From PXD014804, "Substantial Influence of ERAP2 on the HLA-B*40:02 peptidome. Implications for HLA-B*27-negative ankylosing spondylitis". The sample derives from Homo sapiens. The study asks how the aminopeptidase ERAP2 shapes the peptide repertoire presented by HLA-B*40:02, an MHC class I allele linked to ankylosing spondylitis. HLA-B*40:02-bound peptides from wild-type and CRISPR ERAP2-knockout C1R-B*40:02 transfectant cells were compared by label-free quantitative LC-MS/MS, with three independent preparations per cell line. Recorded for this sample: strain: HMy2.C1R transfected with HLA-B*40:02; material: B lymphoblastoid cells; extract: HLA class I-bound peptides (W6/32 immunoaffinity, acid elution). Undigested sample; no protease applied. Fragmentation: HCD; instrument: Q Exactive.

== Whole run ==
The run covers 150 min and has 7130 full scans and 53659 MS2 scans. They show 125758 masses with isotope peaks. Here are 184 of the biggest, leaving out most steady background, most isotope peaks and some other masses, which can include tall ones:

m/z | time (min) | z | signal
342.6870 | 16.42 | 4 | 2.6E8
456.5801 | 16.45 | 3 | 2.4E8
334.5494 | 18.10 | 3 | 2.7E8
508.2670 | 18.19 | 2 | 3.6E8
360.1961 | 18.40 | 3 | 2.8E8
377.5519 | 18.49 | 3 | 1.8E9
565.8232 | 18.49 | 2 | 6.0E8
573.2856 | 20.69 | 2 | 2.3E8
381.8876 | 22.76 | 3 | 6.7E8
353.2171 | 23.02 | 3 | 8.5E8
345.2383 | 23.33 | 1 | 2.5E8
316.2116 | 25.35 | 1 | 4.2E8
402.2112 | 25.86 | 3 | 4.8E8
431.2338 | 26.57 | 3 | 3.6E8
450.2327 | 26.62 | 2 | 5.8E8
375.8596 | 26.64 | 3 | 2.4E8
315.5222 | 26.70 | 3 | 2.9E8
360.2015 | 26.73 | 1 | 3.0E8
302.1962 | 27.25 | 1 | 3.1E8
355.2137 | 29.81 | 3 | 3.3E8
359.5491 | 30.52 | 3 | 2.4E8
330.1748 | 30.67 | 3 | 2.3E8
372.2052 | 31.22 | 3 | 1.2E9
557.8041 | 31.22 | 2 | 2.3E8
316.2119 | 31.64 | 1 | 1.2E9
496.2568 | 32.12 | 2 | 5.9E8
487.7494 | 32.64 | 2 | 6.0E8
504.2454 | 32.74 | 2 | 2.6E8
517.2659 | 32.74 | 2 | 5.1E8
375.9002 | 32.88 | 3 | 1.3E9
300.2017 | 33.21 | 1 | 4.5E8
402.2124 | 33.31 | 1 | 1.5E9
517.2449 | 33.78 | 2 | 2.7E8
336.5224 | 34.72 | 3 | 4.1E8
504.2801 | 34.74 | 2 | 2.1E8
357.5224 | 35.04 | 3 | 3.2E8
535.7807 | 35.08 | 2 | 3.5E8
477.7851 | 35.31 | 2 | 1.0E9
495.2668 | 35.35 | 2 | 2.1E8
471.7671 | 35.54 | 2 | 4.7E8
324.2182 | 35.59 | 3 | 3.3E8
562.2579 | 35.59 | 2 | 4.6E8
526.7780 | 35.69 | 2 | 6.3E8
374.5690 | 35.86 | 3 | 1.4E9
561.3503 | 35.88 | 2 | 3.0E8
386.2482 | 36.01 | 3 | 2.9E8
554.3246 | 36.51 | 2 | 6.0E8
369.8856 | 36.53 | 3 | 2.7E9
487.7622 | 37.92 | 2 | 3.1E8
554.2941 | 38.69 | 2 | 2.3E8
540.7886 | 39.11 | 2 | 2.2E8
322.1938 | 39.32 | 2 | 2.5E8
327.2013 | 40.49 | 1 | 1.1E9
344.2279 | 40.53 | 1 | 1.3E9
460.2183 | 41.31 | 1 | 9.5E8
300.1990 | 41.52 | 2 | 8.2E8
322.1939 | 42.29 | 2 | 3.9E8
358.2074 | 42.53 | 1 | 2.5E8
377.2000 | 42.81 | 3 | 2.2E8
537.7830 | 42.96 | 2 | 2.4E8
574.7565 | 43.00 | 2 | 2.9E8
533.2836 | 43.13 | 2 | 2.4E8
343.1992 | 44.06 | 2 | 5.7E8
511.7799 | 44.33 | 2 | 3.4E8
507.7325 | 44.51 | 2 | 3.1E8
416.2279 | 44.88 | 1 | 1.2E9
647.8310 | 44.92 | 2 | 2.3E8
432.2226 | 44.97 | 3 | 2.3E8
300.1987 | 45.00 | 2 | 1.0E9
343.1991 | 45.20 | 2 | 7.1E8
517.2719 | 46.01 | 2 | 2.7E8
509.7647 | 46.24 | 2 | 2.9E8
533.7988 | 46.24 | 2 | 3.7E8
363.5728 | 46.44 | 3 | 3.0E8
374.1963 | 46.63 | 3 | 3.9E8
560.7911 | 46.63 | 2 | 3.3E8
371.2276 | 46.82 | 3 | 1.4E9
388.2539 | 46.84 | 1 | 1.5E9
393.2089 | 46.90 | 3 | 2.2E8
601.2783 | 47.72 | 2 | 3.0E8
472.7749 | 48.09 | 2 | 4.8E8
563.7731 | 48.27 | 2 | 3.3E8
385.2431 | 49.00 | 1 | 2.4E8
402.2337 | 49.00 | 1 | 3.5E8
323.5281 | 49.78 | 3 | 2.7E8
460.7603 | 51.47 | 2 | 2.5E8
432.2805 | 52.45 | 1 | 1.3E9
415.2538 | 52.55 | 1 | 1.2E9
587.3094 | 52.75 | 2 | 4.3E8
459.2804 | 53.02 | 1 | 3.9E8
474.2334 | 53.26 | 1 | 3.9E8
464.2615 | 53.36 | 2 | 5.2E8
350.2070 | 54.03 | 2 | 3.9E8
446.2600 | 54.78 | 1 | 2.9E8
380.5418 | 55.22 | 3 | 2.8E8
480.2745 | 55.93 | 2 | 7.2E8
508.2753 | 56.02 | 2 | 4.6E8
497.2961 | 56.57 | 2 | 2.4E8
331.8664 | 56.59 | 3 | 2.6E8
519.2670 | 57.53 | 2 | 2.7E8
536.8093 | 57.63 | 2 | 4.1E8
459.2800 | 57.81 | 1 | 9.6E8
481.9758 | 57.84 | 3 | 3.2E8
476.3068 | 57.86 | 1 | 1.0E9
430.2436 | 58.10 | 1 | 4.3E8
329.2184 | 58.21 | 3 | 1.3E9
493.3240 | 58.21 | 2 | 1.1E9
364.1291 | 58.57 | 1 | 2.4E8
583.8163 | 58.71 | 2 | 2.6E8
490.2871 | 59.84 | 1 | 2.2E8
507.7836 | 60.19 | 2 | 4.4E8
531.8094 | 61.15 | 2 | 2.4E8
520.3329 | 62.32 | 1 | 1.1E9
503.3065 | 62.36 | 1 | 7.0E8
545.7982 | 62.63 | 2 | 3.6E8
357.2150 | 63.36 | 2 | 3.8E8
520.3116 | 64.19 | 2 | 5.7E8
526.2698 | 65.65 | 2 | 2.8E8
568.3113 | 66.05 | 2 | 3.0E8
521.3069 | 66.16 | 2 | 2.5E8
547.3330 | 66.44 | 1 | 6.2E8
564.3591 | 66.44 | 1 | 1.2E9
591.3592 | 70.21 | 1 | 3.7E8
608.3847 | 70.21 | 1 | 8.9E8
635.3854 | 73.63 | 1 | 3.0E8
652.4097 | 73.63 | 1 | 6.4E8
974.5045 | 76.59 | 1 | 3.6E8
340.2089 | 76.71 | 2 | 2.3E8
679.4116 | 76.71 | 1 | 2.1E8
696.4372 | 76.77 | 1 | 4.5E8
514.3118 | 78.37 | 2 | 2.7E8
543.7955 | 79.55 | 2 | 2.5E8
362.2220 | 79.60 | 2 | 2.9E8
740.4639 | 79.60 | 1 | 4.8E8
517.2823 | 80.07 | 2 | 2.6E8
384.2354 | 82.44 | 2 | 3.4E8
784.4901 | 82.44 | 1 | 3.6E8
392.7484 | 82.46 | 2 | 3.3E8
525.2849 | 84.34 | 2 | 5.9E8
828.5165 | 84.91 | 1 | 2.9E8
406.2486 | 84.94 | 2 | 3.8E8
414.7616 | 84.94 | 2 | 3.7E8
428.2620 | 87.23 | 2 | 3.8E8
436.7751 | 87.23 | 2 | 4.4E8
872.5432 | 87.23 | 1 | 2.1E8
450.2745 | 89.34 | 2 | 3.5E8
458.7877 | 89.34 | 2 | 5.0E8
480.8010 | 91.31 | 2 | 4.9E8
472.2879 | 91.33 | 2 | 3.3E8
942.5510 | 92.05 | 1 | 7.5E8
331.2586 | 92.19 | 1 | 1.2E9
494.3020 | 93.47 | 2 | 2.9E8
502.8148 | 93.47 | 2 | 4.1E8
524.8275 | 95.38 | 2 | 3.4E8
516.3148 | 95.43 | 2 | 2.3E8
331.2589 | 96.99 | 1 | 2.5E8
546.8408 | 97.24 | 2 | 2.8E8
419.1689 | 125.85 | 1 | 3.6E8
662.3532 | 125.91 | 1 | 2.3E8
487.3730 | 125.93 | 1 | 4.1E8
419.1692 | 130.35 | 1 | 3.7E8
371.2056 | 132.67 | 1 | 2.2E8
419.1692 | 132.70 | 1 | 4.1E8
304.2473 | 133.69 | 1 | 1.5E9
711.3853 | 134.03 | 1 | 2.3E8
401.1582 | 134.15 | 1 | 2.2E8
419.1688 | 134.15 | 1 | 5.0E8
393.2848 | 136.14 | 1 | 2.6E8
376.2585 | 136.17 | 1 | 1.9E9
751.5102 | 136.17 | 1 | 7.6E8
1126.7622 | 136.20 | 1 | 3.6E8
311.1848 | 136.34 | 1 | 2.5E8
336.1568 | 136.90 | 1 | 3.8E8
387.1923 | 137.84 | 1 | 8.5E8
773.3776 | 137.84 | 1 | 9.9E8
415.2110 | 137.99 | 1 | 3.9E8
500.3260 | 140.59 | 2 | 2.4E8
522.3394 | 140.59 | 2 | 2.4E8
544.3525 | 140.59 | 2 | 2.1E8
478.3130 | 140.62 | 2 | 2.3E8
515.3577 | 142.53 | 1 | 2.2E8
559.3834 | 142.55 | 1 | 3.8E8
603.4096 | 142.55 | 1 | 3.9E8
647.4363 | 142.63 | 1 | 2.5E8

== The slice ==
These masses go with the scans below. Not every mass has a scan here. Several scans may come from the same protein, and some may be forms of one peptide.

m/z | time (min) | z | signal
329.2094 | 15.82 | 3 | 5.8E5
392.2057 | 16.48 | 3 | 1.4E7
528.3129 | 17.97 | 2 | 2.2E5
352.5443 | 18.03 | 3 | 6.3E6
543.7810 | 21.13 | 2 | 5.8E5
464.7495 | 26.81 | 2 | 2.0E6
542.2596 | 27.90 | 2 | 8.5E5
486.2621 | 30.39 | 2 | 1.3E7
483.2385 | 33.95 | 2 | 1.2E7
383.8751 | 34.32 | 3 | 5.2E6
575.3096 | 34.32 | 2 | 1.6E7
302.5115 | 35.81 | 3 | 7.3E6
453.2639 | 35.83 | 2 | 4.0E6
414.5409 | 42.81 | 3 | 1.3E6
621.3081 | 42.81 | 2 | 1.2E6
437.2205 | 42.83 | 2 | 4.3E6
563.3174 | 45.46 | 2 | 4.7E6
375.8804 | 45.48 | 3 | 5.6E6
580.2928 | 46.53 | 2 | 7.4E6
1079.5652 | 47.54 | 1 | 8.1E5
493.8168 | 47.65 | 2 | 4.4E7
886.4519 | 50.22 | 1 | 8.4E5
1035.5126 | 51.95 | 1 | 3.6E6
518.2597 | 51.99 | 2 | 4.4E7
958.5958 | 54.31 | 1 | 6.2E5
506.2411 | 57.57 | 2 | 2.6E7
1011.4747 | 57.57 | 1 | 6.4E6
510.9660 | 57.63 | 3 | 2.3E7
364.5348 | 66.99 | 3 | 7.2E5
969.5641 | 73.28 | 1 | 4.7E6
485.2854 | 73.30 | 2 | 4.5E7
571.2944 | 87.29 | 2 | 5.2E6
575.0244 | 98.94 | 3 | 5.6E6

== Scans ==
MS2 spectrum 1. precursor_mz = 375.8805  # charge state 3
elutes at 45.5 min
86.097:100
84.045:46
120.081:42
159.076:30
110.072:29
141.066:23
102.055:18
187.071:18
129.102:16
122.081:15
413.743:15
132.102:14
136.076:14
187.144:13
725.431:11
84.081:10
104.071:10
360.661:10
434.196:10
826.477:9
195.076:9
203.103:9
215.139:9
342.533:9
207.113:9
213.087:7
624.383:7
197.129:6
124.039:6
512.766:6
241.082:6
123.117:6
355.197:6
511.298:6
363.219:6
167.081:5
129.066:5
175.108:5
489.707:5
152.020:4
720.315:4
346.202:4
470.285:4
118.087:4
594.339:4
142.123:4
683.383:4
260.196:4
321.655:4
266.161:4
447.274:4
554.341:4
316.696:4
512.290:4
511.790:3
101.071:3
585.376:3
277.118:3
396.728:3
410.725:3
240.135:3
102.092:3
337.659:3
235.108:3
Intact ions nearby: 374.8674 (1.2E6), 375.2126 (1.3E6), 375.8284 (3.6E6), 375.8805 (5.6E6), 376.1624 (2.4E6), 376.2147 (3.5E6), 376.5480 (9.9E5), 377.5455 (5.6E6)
Proposed peptides: {"GEITTLNHKL": "firm, 99%"}
Source protein: Bone marrow stromal antigen 2 (BST2, Q10589)
Identified fragments: 132.102 is y1, 260.196 is y2, 511.298 is y4, 624.383 is y5, 725.431 is y6, 363.219 is y6(2+), 826.477 is y7, 413.743 is y7(2+), 470.285 is y8(2+), 187.071 is b2, 159.076 is a2, 84.045 is immonium E-H2O, 84.081 is immonium K-NH3, 86.097 is immonium L/I, 102.055 is immonium E, 110.072 is immonium H

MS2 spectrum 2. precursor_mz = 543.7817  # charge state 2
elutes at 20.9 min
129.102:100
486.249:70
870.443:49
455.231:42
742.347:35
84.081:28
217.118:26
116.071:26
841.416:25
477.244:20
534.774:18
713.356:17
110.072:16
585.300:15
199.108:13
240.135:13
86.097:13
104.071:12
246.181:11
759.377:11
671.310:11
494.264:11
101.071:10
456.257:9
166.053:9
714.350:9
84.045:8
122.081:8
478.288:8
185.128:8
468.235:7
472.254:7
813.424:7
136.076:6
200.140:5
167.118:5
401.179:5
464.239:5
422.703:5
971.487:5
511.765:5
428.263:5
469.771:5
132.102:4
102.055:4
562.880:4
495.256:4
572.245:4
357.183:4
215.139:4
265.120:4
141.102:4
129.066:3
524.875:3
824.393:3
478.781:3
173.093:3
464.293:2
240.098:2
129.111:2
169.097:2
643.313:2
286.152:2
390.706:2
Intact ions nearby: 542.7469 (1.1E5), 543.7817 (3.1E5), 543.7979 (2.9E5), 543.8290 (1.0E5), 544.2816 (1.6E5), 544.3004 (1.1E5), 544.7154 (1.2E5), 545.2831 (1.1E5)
Proposed peptides: unknown

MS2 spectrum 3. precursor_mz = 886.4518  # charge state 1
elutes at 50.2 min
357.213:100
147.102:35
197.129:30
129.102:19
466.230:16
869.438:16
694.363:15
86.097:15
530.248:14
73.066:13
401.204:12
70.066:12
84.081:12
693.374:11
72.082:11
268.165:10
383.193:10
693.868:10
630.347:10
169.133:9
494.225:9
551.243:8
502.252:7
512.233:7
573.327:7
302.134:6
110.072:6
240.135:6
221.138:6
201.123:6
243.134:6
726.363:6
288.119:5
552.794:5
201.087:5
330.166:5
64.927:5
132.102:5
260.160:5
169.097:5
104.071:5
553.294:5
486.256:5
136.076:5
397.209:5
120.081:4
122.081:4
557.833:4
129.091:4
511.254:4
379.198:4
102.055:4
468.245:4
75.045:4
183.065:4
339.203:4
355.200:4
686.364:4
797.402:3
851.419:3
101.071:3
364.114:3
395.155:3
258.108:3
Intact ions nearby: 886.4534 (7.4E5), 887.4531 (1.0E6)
Proposed peptides: {"SELAEVPAA": "fair, 65%", "SELAEPVAA": "speculative, 35%"}
The peaks leave doubt about the order of one residue pair.
Source protein: Homeobox protein HMX1 (HMX1, Q9NP08), if the peptide is right
Identified fragments, taking the likeliest candidate: 357.213 is y4, 486.256 is y5, 330.166 is b3, 401.204 is b4, 530.248 is b5, 726.363 is b7, 797.402 is b8, 240.135 is y3-H2O, 339.203 is y4-H2O, 468.245 is y5-H2O, 383.193 is b4-H2O, 512.233 is b5-H2O, 502.252 is a5, 268.165 is internal VPA, 397.209 is internal AEVP, 70.066 is immonium P, 72.082 is immonium V, 86.097 is immonium L/I, 102.055 is immonium E

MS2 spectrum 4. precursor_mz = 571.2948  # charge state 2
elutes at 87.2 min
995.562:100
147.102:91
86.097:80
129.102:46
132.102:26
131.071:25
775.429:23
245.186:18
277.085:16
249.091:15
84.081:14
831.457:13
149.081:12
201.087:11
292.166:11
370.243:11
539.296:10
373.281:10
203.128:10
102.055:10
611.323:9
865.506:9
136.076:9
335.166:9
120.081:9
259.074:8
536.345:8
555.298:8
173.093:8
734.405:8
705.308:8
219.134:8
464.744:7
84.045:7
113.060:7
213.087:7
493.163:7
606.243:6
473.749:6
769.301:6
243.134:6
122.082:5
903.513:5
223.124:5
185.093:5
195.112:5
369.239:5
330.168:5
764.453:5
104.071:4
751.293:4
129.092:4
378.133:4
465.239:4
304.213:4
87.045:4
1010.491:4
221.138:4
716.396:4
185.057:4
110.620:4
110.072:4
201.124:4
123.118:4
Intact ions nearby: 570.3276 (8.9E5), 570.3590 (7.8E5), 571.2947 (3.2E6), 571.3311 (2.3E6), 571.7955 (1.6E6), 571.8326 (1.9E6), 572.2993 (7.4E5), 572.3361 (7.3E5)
Proposed peptides: {"M(+15.99)ETDLYKLL": "firm, 99%"}
Source protein: Mitogen-activated protein kinase 1 (MAPK1, P28482) (or a close relative)
Identified fragments: 132.102 is y1, 245.186 is y2, 373.281 is y3, 536.345 is y4, 764.453 is y6, 865.506 is y7, 277.085 is b2, 378.133 is b3, 493.163 is b4, 606.243 is b5, 769.301 is b6, 1010.491 is b8, 213.087 is b2-CH4SO, 259.074 is b2-H2O, 705.308 is b6-CH4SO, 751.293 is b6-H2O, 249.091 is a2, 539.296 is parent-CH4SO(2+), 330.168 is internal TDL, 84.045 is immonium E-H2O, 84.081 is immonium K-NH3, 86.097 is immonium L/I, 102.055 is immonium E, 136.076 is immonium Y

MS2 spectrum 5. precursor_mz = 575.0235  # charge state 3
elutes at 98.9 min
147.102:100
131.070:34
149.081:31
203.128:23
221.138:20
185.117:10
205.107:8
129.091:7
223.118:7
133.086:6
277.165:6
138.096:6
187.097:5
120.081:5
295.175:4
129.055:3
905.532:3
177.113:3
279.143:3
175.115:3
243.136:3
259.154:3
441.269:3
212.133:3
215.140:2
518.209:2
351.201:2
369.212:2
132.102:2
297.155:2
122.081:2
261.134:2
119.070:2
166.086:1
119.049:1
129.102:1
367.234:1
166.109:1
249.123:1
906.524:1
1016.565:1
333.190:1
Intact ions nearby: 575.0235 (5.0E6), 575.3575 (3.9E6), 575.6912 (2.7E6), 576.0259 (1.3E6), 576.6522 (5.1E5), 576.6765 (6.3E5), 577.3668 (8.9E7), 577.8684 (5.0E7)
Proposed peptides: unassigned

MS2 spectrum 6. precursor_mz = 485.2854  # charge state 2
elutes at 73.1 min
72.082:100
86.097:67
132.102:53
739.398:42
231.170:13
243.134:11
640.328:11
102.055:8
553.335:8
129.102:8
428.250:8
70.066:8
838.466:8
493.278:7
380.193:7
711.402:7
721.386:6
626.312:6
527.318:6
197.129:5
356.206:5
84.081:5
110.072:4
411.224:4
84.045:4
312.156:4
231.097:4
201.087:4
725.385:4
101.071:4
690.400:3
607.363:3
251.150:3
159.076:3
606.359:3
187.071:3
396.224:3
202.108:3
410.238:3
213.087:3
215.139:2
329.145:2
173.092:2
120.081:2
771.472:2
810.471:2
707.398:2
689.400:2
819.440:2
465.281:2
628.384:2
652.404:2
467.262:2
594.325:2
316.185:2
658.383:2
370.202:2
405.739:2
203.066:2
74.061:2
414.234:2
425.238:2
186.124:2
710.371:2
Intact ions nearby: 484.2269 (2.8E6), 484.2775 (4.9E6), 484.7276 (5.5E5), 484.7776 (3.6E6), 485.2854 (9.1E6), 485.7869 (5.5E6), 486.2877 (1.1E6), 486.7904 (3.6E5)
Proposed peptides: {"GEKLPDVVL": "firm, 99%"}
Source protein: DNA-directed RNA polymerase III subunit RPC7 (POLR3G, O15318)
Identified fragments: 132.102 is y1, 231.170 is y2, 187.071 is b2, 428.250 is b4, 640.328 is b6, 739.398 is b7, 370.202 is b7(2+), 838.466 is b8, 410.238 is b4-H2O, 411.224 is b4-NH3, 312.156 is b6-NH3(2+), 721.386 is b7-H2O, 159.076 is a2, 711.402 is a7, 810.471 is a8, 213.087 is internal PD, 425.238 is internal LPDV, 70.066 is immonium P, 72.082 is immonium V, 84.045 is immonium E-H2O, 84.081 is immonium K-NH3, 86.097 is immonium L/I, 102.055 is immonium E

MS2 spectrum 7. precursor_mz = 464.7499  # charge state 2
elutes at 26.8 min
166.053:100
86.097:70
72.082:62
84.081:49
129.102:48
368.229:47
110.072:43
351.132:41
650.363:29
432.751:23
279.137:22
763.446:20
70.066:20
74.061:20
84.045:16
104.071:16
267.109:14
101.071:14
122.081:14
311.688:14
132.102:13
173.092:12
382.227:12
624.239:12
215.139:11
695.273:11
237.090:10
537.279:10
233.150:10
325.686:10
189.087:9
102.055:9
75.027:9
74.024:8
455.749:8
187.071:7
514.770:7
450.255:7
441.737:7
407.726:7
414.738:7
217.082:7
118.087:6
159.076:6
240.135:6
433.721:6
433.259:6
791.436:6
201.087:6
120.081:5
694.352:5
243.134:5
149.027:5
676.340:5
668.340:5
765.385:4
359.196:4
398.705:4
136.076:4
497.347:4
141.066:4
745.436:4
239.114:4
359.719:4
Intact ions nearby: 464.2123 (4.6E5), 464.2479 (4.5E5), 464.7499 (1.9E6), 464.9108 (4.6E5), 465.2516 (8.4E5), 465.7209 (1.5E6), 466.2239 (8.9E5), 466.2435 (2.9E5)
Proposed peptides: {"HEKAALIM(+15.99)": "firm, 99%"}
Source protein: Cleavage stimulation factor subunit 2 (CSTF2, P33240)
Identified fragments: 166.053 is y1, 279.137 is y2, 791.436 is y7, 267.109 is b2, 537.279 is b5, 650.363 is b6, 325.686 is b6(2+), 763.446 is b7, 382.227 is b7(2+), 215.139 is y2-CH4SO, 745.436 is b7-H2O, 239.114 is a2, 432.751 is parent-CH4SO(2+), 455.749 is parent-H2O(2+), 84.045 is immonium E-H2O, 84.081 is immonium K-NH3, 86.097 is immonium L/I, 102.055 is immonium E, 110.072 is immonium H

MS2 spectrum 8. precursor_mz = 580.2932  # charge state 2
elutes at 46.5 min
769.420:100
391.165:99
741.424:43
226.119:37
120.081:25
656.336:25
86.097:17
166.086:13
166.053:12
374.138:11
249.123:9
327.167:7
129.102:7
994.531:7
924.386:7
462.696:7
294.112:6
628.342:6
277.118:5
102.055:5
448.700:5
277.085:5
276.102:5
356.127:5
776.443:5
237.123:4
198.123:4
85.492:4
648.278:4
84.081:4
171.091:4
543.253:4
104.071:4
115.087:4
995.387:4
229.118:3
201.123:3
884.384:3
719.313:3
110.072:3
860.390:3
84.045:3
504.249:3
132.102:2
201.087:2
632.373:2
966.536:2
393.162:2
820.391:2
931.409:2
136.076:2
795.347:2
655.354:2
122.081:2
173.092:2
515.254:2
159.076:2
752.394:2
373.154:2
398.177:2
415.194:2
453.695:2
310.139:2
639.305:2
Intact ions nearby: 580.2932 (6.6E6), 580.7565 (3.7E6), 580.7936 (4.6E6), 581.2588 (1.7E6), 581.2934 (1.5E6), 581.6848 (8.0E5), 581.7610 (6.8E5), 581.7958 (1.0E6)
Proposed peptides: {"REEQLIPQM(+15.99)": "firm, 99%"}
Source protein: PH-interacting protein (PHIP, Q8WWQ0)
Identified fragments: 166.053 is y1, 294.112 is y2, 391.165 is y3, 504.249 is y4, 415.194 is b3, 543.253 is b4, 656.336 is b5, 769.420 is b6, 994.531 is b8, 276.102 is y2-H2O, 277.085 is y2-NH3, 327.167 is y3-CH4SO, 373.154 is y3-H2O, 374.138 is y3-NH3, 639.305 is b5-NH3, 752.394 is b6-NH3, 515.254 is a4, 628.342 is a5, 741.424 is a6, 966.536 is a8, 198.123 is internal PQ-CO, 226.119 is internal PQ, 84.045 is immonium E-H2O, 86.097 is immonium L/I, 102.055 is immonium E

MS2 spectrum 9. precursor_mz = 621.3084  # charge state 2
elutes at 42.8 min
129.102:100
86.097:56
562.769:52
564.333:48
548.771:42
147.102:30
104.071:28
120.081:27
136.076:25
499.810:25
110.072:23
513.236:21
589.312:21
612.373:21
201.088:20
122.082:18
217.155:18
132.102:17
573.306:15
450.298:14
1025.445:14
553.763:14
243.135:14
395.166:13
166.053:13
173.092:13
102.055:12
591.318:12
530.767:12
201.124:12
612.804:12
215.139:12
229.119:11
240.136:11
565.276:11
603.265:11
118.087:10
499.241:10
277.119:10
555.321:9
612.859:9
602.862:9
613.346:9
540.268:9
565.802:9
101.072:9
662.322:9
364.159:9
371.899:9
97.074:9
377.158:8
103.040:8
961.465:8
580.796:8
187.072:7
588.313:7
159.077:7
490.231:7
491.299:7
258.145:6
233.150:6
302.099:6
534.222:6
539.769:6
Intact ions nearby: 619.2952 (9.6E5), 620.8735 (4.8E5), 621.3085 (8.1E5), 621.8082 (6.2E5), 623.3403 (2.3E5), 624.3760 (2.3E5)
Proposed peptides: {"KEM(+15.99)EKSFEVV": "firm, 99%"}
Source protein: Protein CDV3 homolog (CDV3, Q9UKY7)
Identified fragments: 118.087 is y1, 217.155 is y2, 258.145 is b2, 534.222 is b4, 662.322 is b5, 513.236 is b8(2+), 562.769 is b9(2+), 240.136 is b2-H2O, 961.465 is b8-CH4SO, 553.763 is b9-H2O(2+), 589.312 is parent-CH4SO(2+), 612.804 is parent-NH3(2+), 102.055 is immonium E, 120.081 is immonium F

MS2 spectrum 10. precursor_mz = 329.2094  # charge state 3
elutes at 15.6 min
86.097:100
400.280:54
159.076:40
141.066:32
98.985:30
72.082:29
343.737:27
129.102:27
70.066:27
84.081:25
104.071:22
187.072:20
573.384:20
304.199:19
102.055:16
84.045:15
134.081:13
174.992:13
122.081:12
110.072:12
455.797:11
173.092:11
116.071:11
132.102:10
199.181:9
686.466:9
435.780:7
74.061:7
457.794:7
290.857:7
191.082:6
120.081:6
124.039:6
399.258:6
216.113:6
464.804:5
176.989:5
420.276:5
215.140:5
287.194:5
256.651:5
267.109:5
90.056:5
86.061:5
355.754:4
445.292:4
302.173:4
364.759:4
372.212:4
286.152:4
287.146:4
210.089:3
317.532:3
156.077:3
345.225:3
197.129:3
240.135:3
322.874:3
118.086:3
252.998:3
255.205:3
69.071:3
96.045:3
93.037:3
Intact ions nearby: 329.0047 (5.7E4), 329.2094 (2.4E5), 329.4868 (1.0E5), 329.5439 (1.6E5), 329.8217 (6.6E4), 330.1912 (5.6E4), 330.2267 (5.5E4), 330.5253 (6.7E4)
Proposed peptides: {"GEILKRKAA": "firm, 99%"}
Source protein: Adenosine kinase (ADK, P55263)
Identified fragments: 90.056 is y1, 445.292 is y4, 573.384 is y5, 287.194 is y5(2+), 686.466 is y6, 343.737 is y6(2+), 400.280 is y7(2+), 464.804 is y8(2+), 187.072 is b2, 455.797 is y8-H2O(2+), 159.076 is a2, 84.045 is immonium E-H2O, 84.081 is immonium K-NH3, 86.097 is immonium L/I, 102.055 is immonium E

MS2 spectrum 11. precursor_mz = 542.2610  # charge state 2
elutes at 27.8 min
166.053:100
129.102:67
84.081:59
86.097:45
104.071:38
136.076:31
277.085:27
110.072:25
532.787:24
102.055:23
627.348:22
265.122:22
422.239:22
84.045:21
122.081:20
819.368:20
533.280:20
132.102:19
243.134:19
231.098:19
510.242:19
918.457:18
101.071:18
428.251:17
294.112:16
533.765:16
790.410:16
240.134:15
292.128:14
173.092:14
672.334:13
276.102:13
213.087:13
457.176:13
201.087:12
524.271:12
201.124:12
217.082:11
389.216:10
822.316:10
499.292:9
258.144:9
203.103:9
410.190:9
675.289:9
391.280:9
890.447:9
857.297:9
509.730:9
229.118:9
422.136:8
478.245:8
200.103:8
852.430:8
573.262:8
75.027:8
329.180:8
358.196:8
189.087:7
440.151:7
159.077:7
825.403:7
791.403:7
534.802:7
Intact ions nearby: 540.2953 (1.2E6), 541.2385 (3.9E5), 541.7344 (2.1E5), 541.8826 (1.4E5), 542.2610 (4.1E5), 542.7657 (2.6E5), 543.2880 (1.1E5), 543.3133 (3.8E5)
Proposed peptides: {"KEAVAQYQM(+15.99)": "firm, 99%"}
Source protein: Superkiller complex protein 3 (SKIC3, Q6PGP7)
Identified fragments: 166.053 is y1, 294.112 is y2, 457.176 is y3, 258.144 is b2, 329.180 is b3, 428.251 is b4, 499.292 is b5, 627.348 is b6, 790.410 is b7, 918.457 is b8, 276.102 is y2-H2O, 277.085 is y2-NH3, 440.151 is y3-NH3, 240.134 is b2-H2O, 84.045 is immonium E-H2O, 84.081 is immonium K-NH3, 101.071 is immonium Q, 102.055 is immonium E, 136.076 is immonium Y

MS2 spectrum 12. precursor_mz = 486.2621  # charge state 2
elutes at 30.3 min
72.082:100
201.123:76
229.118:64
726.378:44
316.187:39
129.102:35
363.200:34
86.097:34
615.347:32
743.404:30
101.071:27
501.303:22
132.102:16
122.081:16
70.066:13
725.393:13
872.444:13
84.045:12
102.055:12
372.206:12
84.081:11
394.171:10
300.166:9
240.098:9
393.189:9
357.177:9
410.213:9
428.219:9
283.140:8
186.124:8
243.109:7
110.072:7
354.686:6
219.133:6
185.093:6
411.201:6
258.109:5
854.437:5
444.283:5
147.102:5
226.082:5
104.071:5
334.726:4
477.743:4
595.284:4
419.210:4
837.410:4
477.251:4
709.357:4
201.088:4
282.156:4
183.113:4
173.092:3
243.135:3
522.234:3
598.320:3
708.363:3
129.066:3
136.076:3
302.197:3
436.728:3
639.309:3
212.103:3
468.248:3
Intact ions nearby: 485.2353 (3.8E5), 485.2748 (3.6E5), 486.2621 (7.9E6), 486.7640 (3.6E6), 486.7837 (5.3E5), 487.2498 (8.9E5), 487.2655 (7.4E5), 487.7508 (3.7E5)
Proposed peptides: {"VEQNGKPSL": "firm, 99%"}
Source protein: Dual E2 ubiquitin-conjugating enzyme/E3 ubiquitin-protein ligase BIRC6 (BIRC6, Q9NR09)
Identified fragments: 132.102 is y1, 219.133 is y2, 316.187 is y3, 444.283 is y4, 501.303 is y5, 615.347 is y6, 743.404 is y7, 372.206 is y7(2+), 872.444 is y8, 436.728 is y8(2+), 229.118 is b2, 357.177 is b3, 598.320 is y6-NH3, 725.393 is y7-H2O, 726.378 is y7-NH3, 363.200 is y7-H2O(2+), 854.437 is y8-H2O, 639.309 is b6-NH3, 201.123 is a2, 477.251 is parent-H2O(2+), 477.743 is parent-NH3(2+), 185.093 is internal PS, 186.124 is internal GK, 240.098 is internal EQ-H2O, 243.109 is internal QN, 258.109 is internal EQ, 300.166 is internal NGK, 70.066 is immonium P, 72.082 is immonium V, 84.045 is immonium E-H2O, 84.081 is immonium K-NH3, 86.097 is immonium L/I, 101.071 is immonium Q, 102.055 is immonium E

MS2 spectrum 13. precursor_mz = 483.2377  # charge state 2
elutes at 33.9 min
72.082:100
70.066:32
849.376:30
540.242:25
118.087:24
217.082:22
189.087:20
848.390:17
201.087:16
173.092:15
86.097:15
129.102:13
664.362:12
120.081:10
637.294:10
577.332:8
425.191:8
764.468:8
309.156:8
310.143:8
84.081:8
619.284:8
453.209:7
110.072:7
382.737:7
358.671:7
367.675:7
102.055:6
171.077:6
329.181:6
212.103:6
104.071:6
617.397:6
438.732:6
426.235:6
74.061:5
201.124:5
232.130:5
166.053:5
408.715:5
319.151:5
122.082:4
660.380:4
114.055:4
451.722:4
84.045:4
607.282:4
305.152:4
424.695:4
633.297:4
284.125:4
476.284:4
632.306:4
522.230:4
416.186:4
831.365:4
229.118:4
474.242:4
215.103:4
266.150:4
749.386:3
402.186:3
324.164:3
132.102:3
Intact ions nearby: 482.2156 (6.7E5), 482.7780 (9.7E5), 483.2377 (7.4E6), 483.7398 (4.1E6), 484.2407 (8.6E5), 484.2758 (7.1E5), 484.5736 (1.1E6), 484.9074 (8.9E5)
Proposed peptides: {"SEVHSPPNV": "firm, 99%"}
Source protein: PH-interacting protein (PHIP, Q8WWQ0)
Identified fragments: 118.087 is y1, 232.130 is y2, 329.181 is y3, 426.235 is y4, 217.082 is b2, 453.209 is b4, 540.242 is b5, 637.294 is b6, 319.151 is b6(2+), 367.675 is b7(2+), 848.390 is b8, 424.695 is b8(2+), 215.103 is y2-NH3, 633.297 is y6-NH3, 522.230 is b5-H2O, 619.284 is b6-H2O, 310.143 is b6-H2O(2+), 358.671 is b7-H2O(2+), 831.365 is b8-NH3, 416.186 is b8-NH3(2+), 189.087 is a2, 201.124 is internal EV-CO, 212.103 is internal PN, 229.118 is internal EV, 309.156 is internal PPN, 324.164 is internal VHS, 70.066 is immonium P, 72.082 is immonium V, 84.045 is immonium E-H2O, 102.055 is immonium E, 110.072 is immonium H

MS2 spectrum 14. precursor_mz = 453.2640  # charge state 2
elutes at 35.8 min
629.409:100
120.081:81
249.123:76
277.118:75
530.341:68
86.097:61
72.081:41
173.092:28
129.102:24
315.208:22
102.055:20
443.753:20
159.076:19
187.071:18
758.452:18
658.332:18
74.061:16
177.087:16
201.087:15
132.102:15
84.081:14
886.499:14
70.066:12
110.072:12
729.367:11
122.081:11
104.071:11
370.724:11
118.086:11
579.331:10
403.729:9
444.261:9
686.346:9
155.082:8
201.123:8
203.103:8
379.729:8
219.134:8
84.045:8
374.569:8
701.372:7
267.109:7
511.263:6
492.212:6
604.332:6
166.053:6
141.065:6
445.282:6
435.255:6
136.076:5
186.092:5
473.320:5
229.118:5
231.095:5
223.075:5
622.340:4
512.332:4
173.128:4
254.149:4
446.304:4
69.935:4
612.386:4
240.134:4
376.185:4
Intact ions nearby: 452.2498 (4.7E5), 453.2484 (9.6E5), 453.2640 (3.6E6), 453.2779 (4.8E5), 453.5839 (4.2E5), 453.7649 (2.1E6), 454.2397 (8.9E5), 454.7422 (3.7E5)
Proposed peptides: {"FEVGARKV": "firm, 99%"}
Source protein: GDP-L-fucose synthase (GFUS, Q13630)
Identified fragments: 118.086 is y1, 473.320 is y4, 530.341 is y5, 629.409 is y6, 315.208 is y6(2+), 758.452 is y7, 379.729 is y7(2+), 277.118 is b2, 376.185 is b3, 612.386 is y6-NH3, 370.724 is y7-H2O(2+), 249.123 is a2, 444.261 is parent-H2O(2+), 201.123 is internal EV-CO, 229.118 is internal EV, 72.081 is immonium V, 84.045 is immonium E-H2O, 84.081 is immonium K-NH3, 102.055 is immonium E, 120.081 is immonium F

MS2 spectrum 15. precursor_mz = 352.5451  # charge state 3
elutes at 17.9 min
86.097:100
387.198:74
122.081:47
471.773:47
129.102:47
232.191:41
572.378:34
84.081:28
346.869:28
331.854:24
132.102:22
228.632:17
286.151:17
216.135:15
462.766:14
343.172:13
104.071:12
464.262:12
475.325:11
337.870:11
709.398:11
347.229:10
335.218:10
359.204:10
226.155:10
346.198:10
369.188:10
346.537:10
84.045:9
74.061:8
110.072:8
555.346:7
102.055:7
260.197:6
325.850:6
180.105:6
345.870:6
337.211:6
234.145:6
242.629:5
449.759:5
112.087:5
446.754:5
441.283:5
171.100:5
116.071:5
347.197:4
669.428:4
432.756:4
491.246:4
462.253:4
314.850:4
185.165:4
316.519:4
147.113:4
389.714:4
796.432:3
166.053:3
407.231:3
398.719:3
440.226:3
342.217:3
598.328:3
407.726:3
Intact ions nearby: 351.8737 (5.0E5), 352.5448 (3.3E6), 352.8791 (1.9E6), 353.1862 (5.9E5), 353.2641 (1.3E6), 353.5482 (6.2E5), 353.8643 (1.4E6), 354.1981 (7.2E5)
Proposed peptides: {"RETPPKSKL": "firm, 99%"}
Source protein: Heterochromatin protein 1-binding protein 3 (HP1BP3, Q5SSJ5)
Identified fragments: 132.102 is y1, 260.197 is y2, 347.229 is y3, 475.325 is y4, 572.378 is y5, 669.428 is y6, 335.218 is y6(2+), 286.151 is b2, 387.198 is b3, 242.629 is b4(2+), 709.398 is b6, 796.432 is b7, 398.719 is b7(2+), 462.766 is b8(2+), 555.346 is y5-NH3, 369.188 is b3-H2O, 346.198 is b6-H2O(2+), 389.714 is b7-H2O(2+), 359.204 is a3, 346.869 is parent-NH3(3+), 216.135 is internal KS, 226.155 is internal PK, 441.283 is internal PKSK, 74.061 is immonium T, 84.045 is immonium E-H2O, 84.081 is immonium K-NH3, 86.097 is immonium L/I, 102.055 is immonium E, 112.087 is immonium R-NH3

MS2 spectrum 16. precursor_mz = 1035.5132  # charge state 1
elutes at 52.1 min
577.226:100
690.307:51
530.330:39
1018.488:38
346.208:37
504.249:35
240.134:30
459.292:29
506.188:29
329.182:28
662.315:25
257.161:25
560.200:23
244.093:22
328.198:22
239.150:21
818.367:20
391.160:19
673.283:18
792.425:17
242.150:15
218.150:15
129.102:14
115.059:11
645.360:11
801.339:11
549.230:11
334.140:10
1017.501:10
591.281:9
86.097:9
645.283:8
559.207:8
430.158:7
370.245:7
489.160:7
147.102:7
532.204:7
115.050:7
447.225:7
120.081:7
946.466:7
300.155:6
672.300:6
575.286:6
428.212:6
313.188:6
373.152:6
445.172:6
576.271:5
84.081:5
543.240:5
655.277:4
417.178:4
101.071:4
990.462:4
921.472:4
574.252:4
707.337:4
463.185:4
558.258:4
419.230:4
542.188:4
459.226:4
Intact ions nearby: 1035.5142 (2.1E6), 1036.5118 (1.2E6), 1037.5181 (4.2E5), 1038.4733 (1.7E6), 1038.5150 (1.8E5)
Proposed peptides: {"NEFDAIQKA": "firm, 99%"}
Source protein: Separin (ESPL1, Q14674)
Identified fragments: 218.150 is y2, 346.208 is y3, 459.292 is y4, 530.330 is y5, 645.360 is y6, 792.425 is y7, 921.472 is y8, 244.093 is b2, 391.160 is b3, 506.188 is b4, 577.226 is b5, 690.307 is b6, 818.367 is b7, 946.466 is b8, 328.198 is y3-H2O, 489.160 is b4-NH3, 560.200 is b5-NH3, 672.300 is b6-H2O, 673.283 is b6-NH3, 801.339 is b7-NH3, 549.230 is a5, 662.315 is a6, 1017.501 is parent-H2O, 1018.488 is parent-NH3, 242.150 is internal IQ, 257.161 is internal QK, 300.155 is internal DAI, 313.188 is internal AIQ, 334.140 is internal FDA, 370.245 is internal IQK, 428.212 is internal DAIQ, 447.225 is internal FDAI, 463.185 is internal EFDA, 84.081 is immonium K-NH3, 86.097 is immonium L/I, 101.071 is immonium Q, 120.081 is immonium F

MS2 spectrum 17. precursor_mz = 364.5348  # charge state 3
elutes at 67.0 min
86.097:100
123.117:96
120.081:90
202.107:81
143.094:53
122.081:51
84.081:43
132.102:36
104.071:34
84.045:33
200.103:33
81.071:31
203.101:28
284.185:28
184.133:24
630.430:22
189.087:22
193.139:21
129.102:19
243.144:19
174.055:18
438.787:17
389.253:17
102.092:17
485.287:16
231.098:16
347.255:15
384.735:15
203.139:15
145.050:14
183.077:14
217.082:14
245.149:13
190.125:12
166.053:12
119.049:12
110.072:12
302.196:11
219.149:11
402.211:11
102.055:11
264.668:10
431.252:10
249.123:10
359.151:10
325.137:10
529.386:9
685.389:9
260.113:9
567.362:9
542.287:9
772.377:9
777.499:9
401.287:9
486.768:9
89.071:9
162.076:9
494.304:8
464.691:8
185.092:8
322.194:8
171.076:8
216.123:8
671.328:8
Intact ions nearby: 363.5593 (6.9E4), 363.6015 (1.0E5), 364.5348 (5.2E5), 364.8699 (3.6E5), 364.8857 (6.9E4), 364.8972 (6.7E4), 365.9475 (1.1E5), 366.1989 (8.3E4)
Proposed peptides: {"TEFFKHVAL": "good, 95%"}
Source protein: Protein DOP1A (DOP1A, Q5JWR5)
Identified fragments: 132.102 is y1, 203.139 is y2, 567.362 is y5, 284.185 is y5(2+), 431.252 is y7(2+), 231.098 is b2, 486.768 is y8-H2O(2+), 772.377 is b6-H2O, 203.101 is a2, 84.045 is immonium E-H2O, 84.081 is immonium K-NH3, 86.097 is immonium L/I, 102.055 is immonium E, 110.072 is immonium H, 120.081 is immonium F
Likely interfering peptide: SEVFTKIRL (3+), giving 217.082 is b2, 401.287 is y3, 529.386 is y4, 630.430 is y5, 777.499 is y6

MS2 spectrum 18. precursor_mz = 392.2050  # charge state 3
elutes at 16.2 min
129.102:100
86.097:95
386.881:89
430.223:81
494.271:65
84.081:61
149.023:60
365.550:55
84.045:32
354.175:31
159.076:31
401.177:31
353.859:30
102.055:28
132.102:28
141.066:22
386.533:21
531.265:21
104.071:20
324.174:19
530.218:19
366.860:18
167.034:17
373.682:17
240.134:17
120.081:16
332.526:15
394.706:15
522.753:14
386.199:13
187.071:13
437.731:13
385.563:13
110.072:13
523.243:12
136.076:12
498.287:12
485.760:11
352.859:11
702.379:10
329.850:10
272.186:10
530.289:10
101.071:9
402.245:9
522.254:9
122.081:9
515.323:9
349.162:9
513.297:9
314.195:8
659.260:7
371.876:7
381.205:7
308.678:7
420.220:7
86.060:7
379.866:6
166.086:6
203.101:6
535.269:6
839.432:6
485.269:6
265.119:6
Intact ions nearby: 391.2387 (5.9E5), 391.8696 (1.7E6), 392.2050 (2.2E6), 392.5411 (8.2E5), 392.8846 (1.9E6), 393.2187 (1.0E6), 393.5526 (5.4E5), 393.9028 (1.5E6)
Proposed peptides: {"REDEEKQKL": "fair, 65%", "something else": "speculative, 35%"}
Source protein: DNA repair protein complementing XP-C cells (XPC, Q01831), if the peptide is right
Identified fragments: 132.102 is y1, 401.177 is b3, 530.218 is b4, 659.260 is b5, 522.254 is b8(2+), 314.195 is y5-H2O(2+), 386.199 is parent-H2O(3+), 386.533 is parent-NH3(3+), 84.045 is immonium E-H2O, 84.081 is immonium K-NH3, 86.097 is immonium L/I, 101.071 is immonium Q, 102.055 is immonium E

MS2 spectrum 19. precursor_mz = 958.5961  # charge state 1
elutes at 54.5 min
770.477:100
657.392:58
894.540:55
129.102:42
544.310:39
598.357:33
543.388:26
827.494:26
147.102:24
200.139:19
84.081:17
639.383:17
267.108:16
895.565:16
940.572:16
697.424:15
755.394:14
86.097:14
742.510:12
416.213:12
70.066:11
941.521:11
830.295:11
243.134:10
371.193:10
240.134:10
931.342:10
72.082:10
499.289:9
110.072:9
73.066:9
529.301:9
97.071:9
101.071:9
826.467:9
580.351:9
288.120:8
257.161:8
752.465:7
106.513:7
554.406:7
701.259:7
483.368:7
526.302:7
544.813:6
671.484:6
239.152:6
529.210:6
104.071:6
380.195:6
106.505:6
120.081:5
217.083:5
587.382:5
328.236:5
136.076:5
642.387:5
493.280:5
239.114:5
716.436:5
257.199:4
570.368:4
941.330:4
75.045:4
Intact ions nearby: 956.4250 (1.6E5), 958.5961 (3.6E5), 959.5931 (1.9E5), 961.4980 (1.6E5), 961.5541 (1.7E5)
Proposed peptides: {"SEAKKLLGL": "firm, 99%"}
Source protein: Nuclear autoantigenic sperm protein (NASP, P49321)
Identified fragments: 543.388 is y5, 671.484 is y6, 742.510 is y7, 217.083 is b2, 288.120 is b3, 416.213 is b4, 544.310 is b5, 657.392 is b6, 770.477 is b7, 827.494 is b8, 526.302 is b5-H2O, 639.383 is b6-H2O, 752.465 is b7-H2O, 940.572 is parent-H2O, 328.236 is internal AKK, 483.368 is internal KKLL, 84.081 is immonium K-NH3, 86.097 is immonium L/I

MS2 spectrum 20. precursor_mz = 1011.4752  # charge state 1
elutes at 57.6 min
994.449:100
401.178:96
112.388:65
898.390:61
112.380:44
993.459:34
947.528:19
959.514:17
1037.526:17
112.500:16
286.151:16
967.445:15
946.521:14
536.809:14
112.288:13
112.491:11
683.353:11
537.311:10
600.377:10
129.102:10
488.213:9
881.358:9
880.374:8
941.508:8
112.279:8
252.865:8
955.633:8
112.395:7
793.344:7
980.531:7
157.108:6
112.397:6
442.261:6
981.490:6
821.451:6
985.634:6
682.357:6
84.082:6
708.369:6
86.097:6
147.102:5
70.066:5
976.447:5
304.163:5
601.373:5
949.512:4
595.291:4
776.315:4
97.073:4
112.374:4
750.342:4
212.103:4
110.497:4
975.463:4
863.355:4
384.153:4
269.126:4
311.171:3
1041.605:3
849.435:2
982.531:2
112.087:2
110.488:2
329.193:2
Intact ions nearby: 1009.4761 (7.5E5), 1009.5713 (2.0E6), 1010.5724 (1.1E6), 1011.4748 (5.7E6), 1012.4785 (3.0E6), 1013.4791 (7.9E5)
Proposed peptides: {"REDSGTFSL": "firm, 99%"}
Source protein: Interferon-inducible double-stranded RNA-dependent protein kinase activator A (PRKRA, O75569)
Identified fragments: 286.151 is b2, 401.178 is b3, 488.213 is b4, 793.344 is b7, 880.374 is b8, 776.315 is b7-NH3, 863.355 is b8-NH3, 993.459 is parent-H2O, 994.449 is parent-NH3, 86.097 is immonium L/I, 112.087 is immonium R-NH3

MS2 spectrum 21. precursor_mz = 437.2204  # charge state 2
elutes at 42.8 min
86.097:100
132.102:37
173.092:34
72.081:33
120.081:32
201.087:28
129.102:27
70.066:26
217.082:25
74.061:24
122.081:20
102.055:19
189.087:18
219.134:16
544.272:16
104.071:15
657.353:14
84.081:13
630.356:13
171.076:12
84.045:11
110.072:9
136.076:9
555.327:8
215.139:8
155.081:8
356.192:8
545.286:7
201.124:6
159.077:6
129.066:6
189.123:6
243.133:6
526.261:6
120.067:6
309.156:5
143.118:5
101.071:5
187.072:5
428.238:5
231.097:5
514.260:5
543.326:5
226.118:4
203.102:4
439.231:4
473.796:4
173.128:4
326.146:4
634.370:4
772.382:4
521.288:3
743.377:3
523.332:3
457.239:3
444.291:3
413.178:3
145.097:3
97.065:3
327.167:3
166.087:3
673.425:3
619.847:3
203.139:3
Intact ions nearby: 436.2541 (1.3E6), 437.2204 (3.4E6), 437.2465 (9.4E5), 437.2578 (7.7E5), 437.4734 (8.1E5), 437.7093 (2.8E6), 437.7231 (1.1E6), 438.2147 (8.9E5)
Proposed peptides: {"TDISTHSL": "firm, 99%"}
Source protein: Dual E2 ubiquitin-conjugating enzyme/E3 ubiquitin-protein ligase BIRC6 (BIRC6, Q9NR09)
Identified fragments: 132.102 is y1, 219.134 is y2, 356.192 is y3, 457.239 is y4, 544.272 is y5, 657.353 is y6, 772.382 is y7, 217.082 is b2, 201.124 is y2-H2O, 439.231 is y4-H2O, 526.261 is y5-H2O, 74.061 is a1, 189.087 is a2, 326.146 is internal STH, 413.178 is internal STHS, 86.097 is immonium L/I, 110.072 is immonium H

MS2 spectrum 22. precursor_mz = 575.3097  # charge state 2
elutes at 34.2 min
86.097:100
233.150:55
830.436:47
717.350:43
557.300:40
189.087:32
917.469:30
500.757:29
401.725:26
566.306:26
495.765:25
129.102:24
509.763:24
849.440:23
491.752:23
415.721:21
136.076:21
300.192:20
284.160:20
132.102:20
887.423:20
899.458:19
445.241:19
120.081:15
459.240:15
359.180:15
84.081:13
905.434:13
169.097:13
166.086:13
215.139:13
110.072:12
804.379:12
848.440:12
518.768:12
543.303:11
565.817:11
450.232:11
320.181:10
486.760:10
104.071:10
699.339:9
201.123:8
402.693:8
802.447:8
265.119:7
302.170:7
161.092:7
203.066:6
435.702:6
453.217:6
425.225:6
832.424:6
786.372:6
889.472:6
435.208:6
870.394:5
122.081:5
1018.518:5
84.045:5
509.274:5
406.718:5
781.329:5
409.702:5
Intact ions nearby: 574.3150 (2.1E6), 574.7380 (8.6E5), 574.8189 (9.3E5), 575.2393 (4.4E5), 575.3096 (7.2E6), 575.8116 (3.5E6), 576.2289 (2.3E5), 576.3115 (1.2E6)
Proposed peptides: {"REKTSDISTL": "good, 90%"}
Source protein: Dual E2 ubiquitin-conjugating enzyme/E3 ubiquitin-protein ligase BIRC6 (BIRC6, Q9NR09)
Identified fragments: 132.102 is y1, 233.150 is y2, 320.181 is y3, 717.350 is b6, 359.180 is b6(2+), 830.436 is b7, 415.721 is b7(2+), 917.469 is b8, 459.240 is b8(2+), 1018.518 is b9, 509.763 is b9(2+), 215.139 is y2-H2O, 302.170 is y3-H2O, 699.339 is b6-H2O, 406.718 is b7-H2O(2+), 899.458 is b8-H2O, 450.232 is b8-H2O(2+), 500.757 is b9-H2O(2+), 802.447 is a7, 889.472 is a8, 566.306 is parent-H2O(2+), 161.092 is internal TS-CO, 189.087 is internal TS, 201.123 is internal IS, 203.066 is internal SD, 84.045 is immonium E-H2O, 84.081 is immonium K-NH3, 86.097 is immonium L/I

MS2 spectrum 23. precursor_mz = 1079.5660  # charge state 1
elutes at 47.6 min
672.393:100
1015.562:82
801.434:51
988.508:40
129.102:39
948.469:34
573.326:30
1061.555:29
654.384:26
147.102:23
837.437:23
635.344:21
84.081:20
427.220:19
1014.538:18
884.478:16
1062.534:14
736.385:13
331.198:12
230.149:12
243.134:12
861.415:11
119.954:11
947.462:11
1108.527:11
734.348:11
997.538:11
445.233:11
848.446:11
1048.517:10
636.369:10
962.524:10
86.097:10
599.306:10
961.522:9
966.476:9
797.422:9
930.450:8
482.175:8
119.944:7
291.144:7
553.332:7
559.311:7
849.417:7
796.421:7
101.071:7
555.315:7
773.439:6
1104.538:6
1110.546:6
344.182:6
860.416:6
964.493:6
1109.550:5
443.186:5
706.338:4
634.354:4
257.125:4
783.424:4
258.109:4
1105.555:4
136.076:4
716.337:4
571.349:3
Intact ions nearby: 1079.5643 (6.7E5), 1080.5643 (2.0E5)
Proposed peptides: {"IETTKVEM(+15.99)L": "firm, 99%"}
Source protein: Nuclear pore complex protein Nup85 (NUP85, Q9BW27)
Identified fragments: 635.344 is y5, 736.385 is y6, 837.437 is y7, 966.476 is y8, 243.134 is b2, 344.182 is b3, 445.233 is b4, 573.326 is b5, 672.393 is b6, 801.434 is b7, 948.469 is b8, 427.220 is b4-H2O, 555.315 is b5-H2O, 654.384 is b6-H2O, 783.424 is b7-H2O, 930.450 is b8-H2O, 773.439 is a7, 1015.562 is parent-CH4SO, 1061.555 is parent-H2O, 1062.534 is parent-NH3, 230.149 is internal TK, 331.198 is internal TTK, 84.081 is immonium K-NH3, 86.097 is immonium L/I

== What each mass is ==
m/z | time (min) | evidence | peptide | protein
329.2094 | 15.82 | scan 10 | GEILKRKAA | ADK
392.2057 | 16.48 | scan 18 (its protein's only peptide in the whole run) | REDEEKQKL (uncertain) | XPC, if the peptide is right (rests on one peptide)
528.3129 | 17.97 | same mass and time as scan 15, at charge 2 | RETPPKSKL | HP1BP3
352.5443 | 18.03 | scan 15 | RETPPKSKL | HP1BP3
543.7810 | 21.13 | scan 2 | unknown | -
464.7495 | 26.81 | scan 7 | HEKAALIM(+15.99) | CSTF2
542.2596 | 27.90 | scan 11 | KEAVAQYQM(+15.99) | SKIC3
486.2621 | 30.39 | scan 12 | VEQNGKPSL | BIRC6
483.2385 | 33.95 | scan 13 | SEVHSPPNV | PHIP
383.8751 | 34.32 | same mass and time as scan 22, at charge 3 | REKTSDISTL | BIRC6
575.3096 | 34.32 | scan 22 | REKTSDISTL | BIRC6
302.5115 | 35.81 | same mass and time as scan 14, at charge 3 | FEVGARKV | GFUS
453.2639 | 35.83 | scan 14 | FEVGARKV | GFUS
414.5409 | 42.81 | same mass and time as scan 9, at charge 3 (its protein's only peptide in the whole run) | KEM(+15.99)EKSFEVV | CDV3 (rests on one peptide)
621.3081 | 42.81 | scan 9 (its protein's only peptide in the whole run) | KEM(+15.99)EKSFEVV | CDV3 (rests on one peptide)
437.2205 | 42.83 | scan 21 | TDISTHSL | BIRC6
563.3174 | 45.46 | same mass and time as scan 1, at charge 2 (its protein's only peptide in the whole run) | GEITTLNHKL | BST2 (rests on one peptide)
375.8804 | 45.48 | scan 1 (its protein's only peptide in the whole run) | GEITTLNHKL | BST2 (rests on one peptide)
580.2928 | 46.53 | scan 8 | REEQLIPQM(+15.99) | PHIP
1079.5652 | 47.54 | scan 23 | IETTKVEM(+15.99)L | NUP85
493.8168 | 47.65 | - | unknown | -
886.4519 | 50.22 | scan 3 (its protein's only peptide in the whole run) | SELAEVPAA (uncertain) | HMX1, if the peptide is right (rests on one peptide)
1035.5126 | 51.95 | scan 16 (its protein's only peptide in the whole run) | NEFDAIQKA | ESPL1 (rests on one peptide)
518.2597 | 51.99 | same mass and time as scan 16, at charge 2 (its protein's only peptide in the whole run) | NEFDAIQKA | ESPL1 (rests on one peptide)
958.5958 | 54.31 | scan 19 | SEAKKLLGL | NASP
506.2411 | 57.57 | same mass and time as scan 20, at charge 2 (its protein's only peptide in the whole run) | REDSGTFSL | PRKRA (rests on one peptide)
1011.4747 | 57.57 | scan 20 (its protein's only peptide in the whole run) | REDSGTFSL | PRKRA (rests on one peptide)
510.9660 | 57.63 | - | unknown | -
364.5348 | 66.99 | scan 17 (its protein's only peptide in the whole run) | TEFFKHVAL | DOP1A (rests on one peptide)
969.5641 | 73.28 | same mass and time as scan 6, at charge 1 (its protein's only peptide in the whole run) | GEKLPDVVL | POLR3G (rests on one peptide)
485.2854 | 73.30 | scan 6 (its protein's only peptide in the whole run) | GEKLPDVVL | POLR3G (rests on one peptide)
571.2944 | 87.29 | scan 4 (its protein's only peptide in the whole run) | M(+15.99)ETDLYKLL | MAPK1 (or a close relative) (rests on one peptide)
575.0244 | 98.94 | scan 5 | unknown | -

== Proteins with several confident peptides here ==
- Scans 8 and 13: 2 peptides of PH-interacting protein (PHIP, Q8WWQ0). These scans cover residues 613-621 and 679-687 of its 1821 residues.
- Scans 12, 21 and 22: 3 peptides of Dual E2 ubiquitin-conjugating enzyme/E3 ubiquitin-protein ligase BIRC6 (BIRC6, Q9NR09). These scans cover residues 891-900, 1142-1150 and 1835-1842 of its 4857 residues.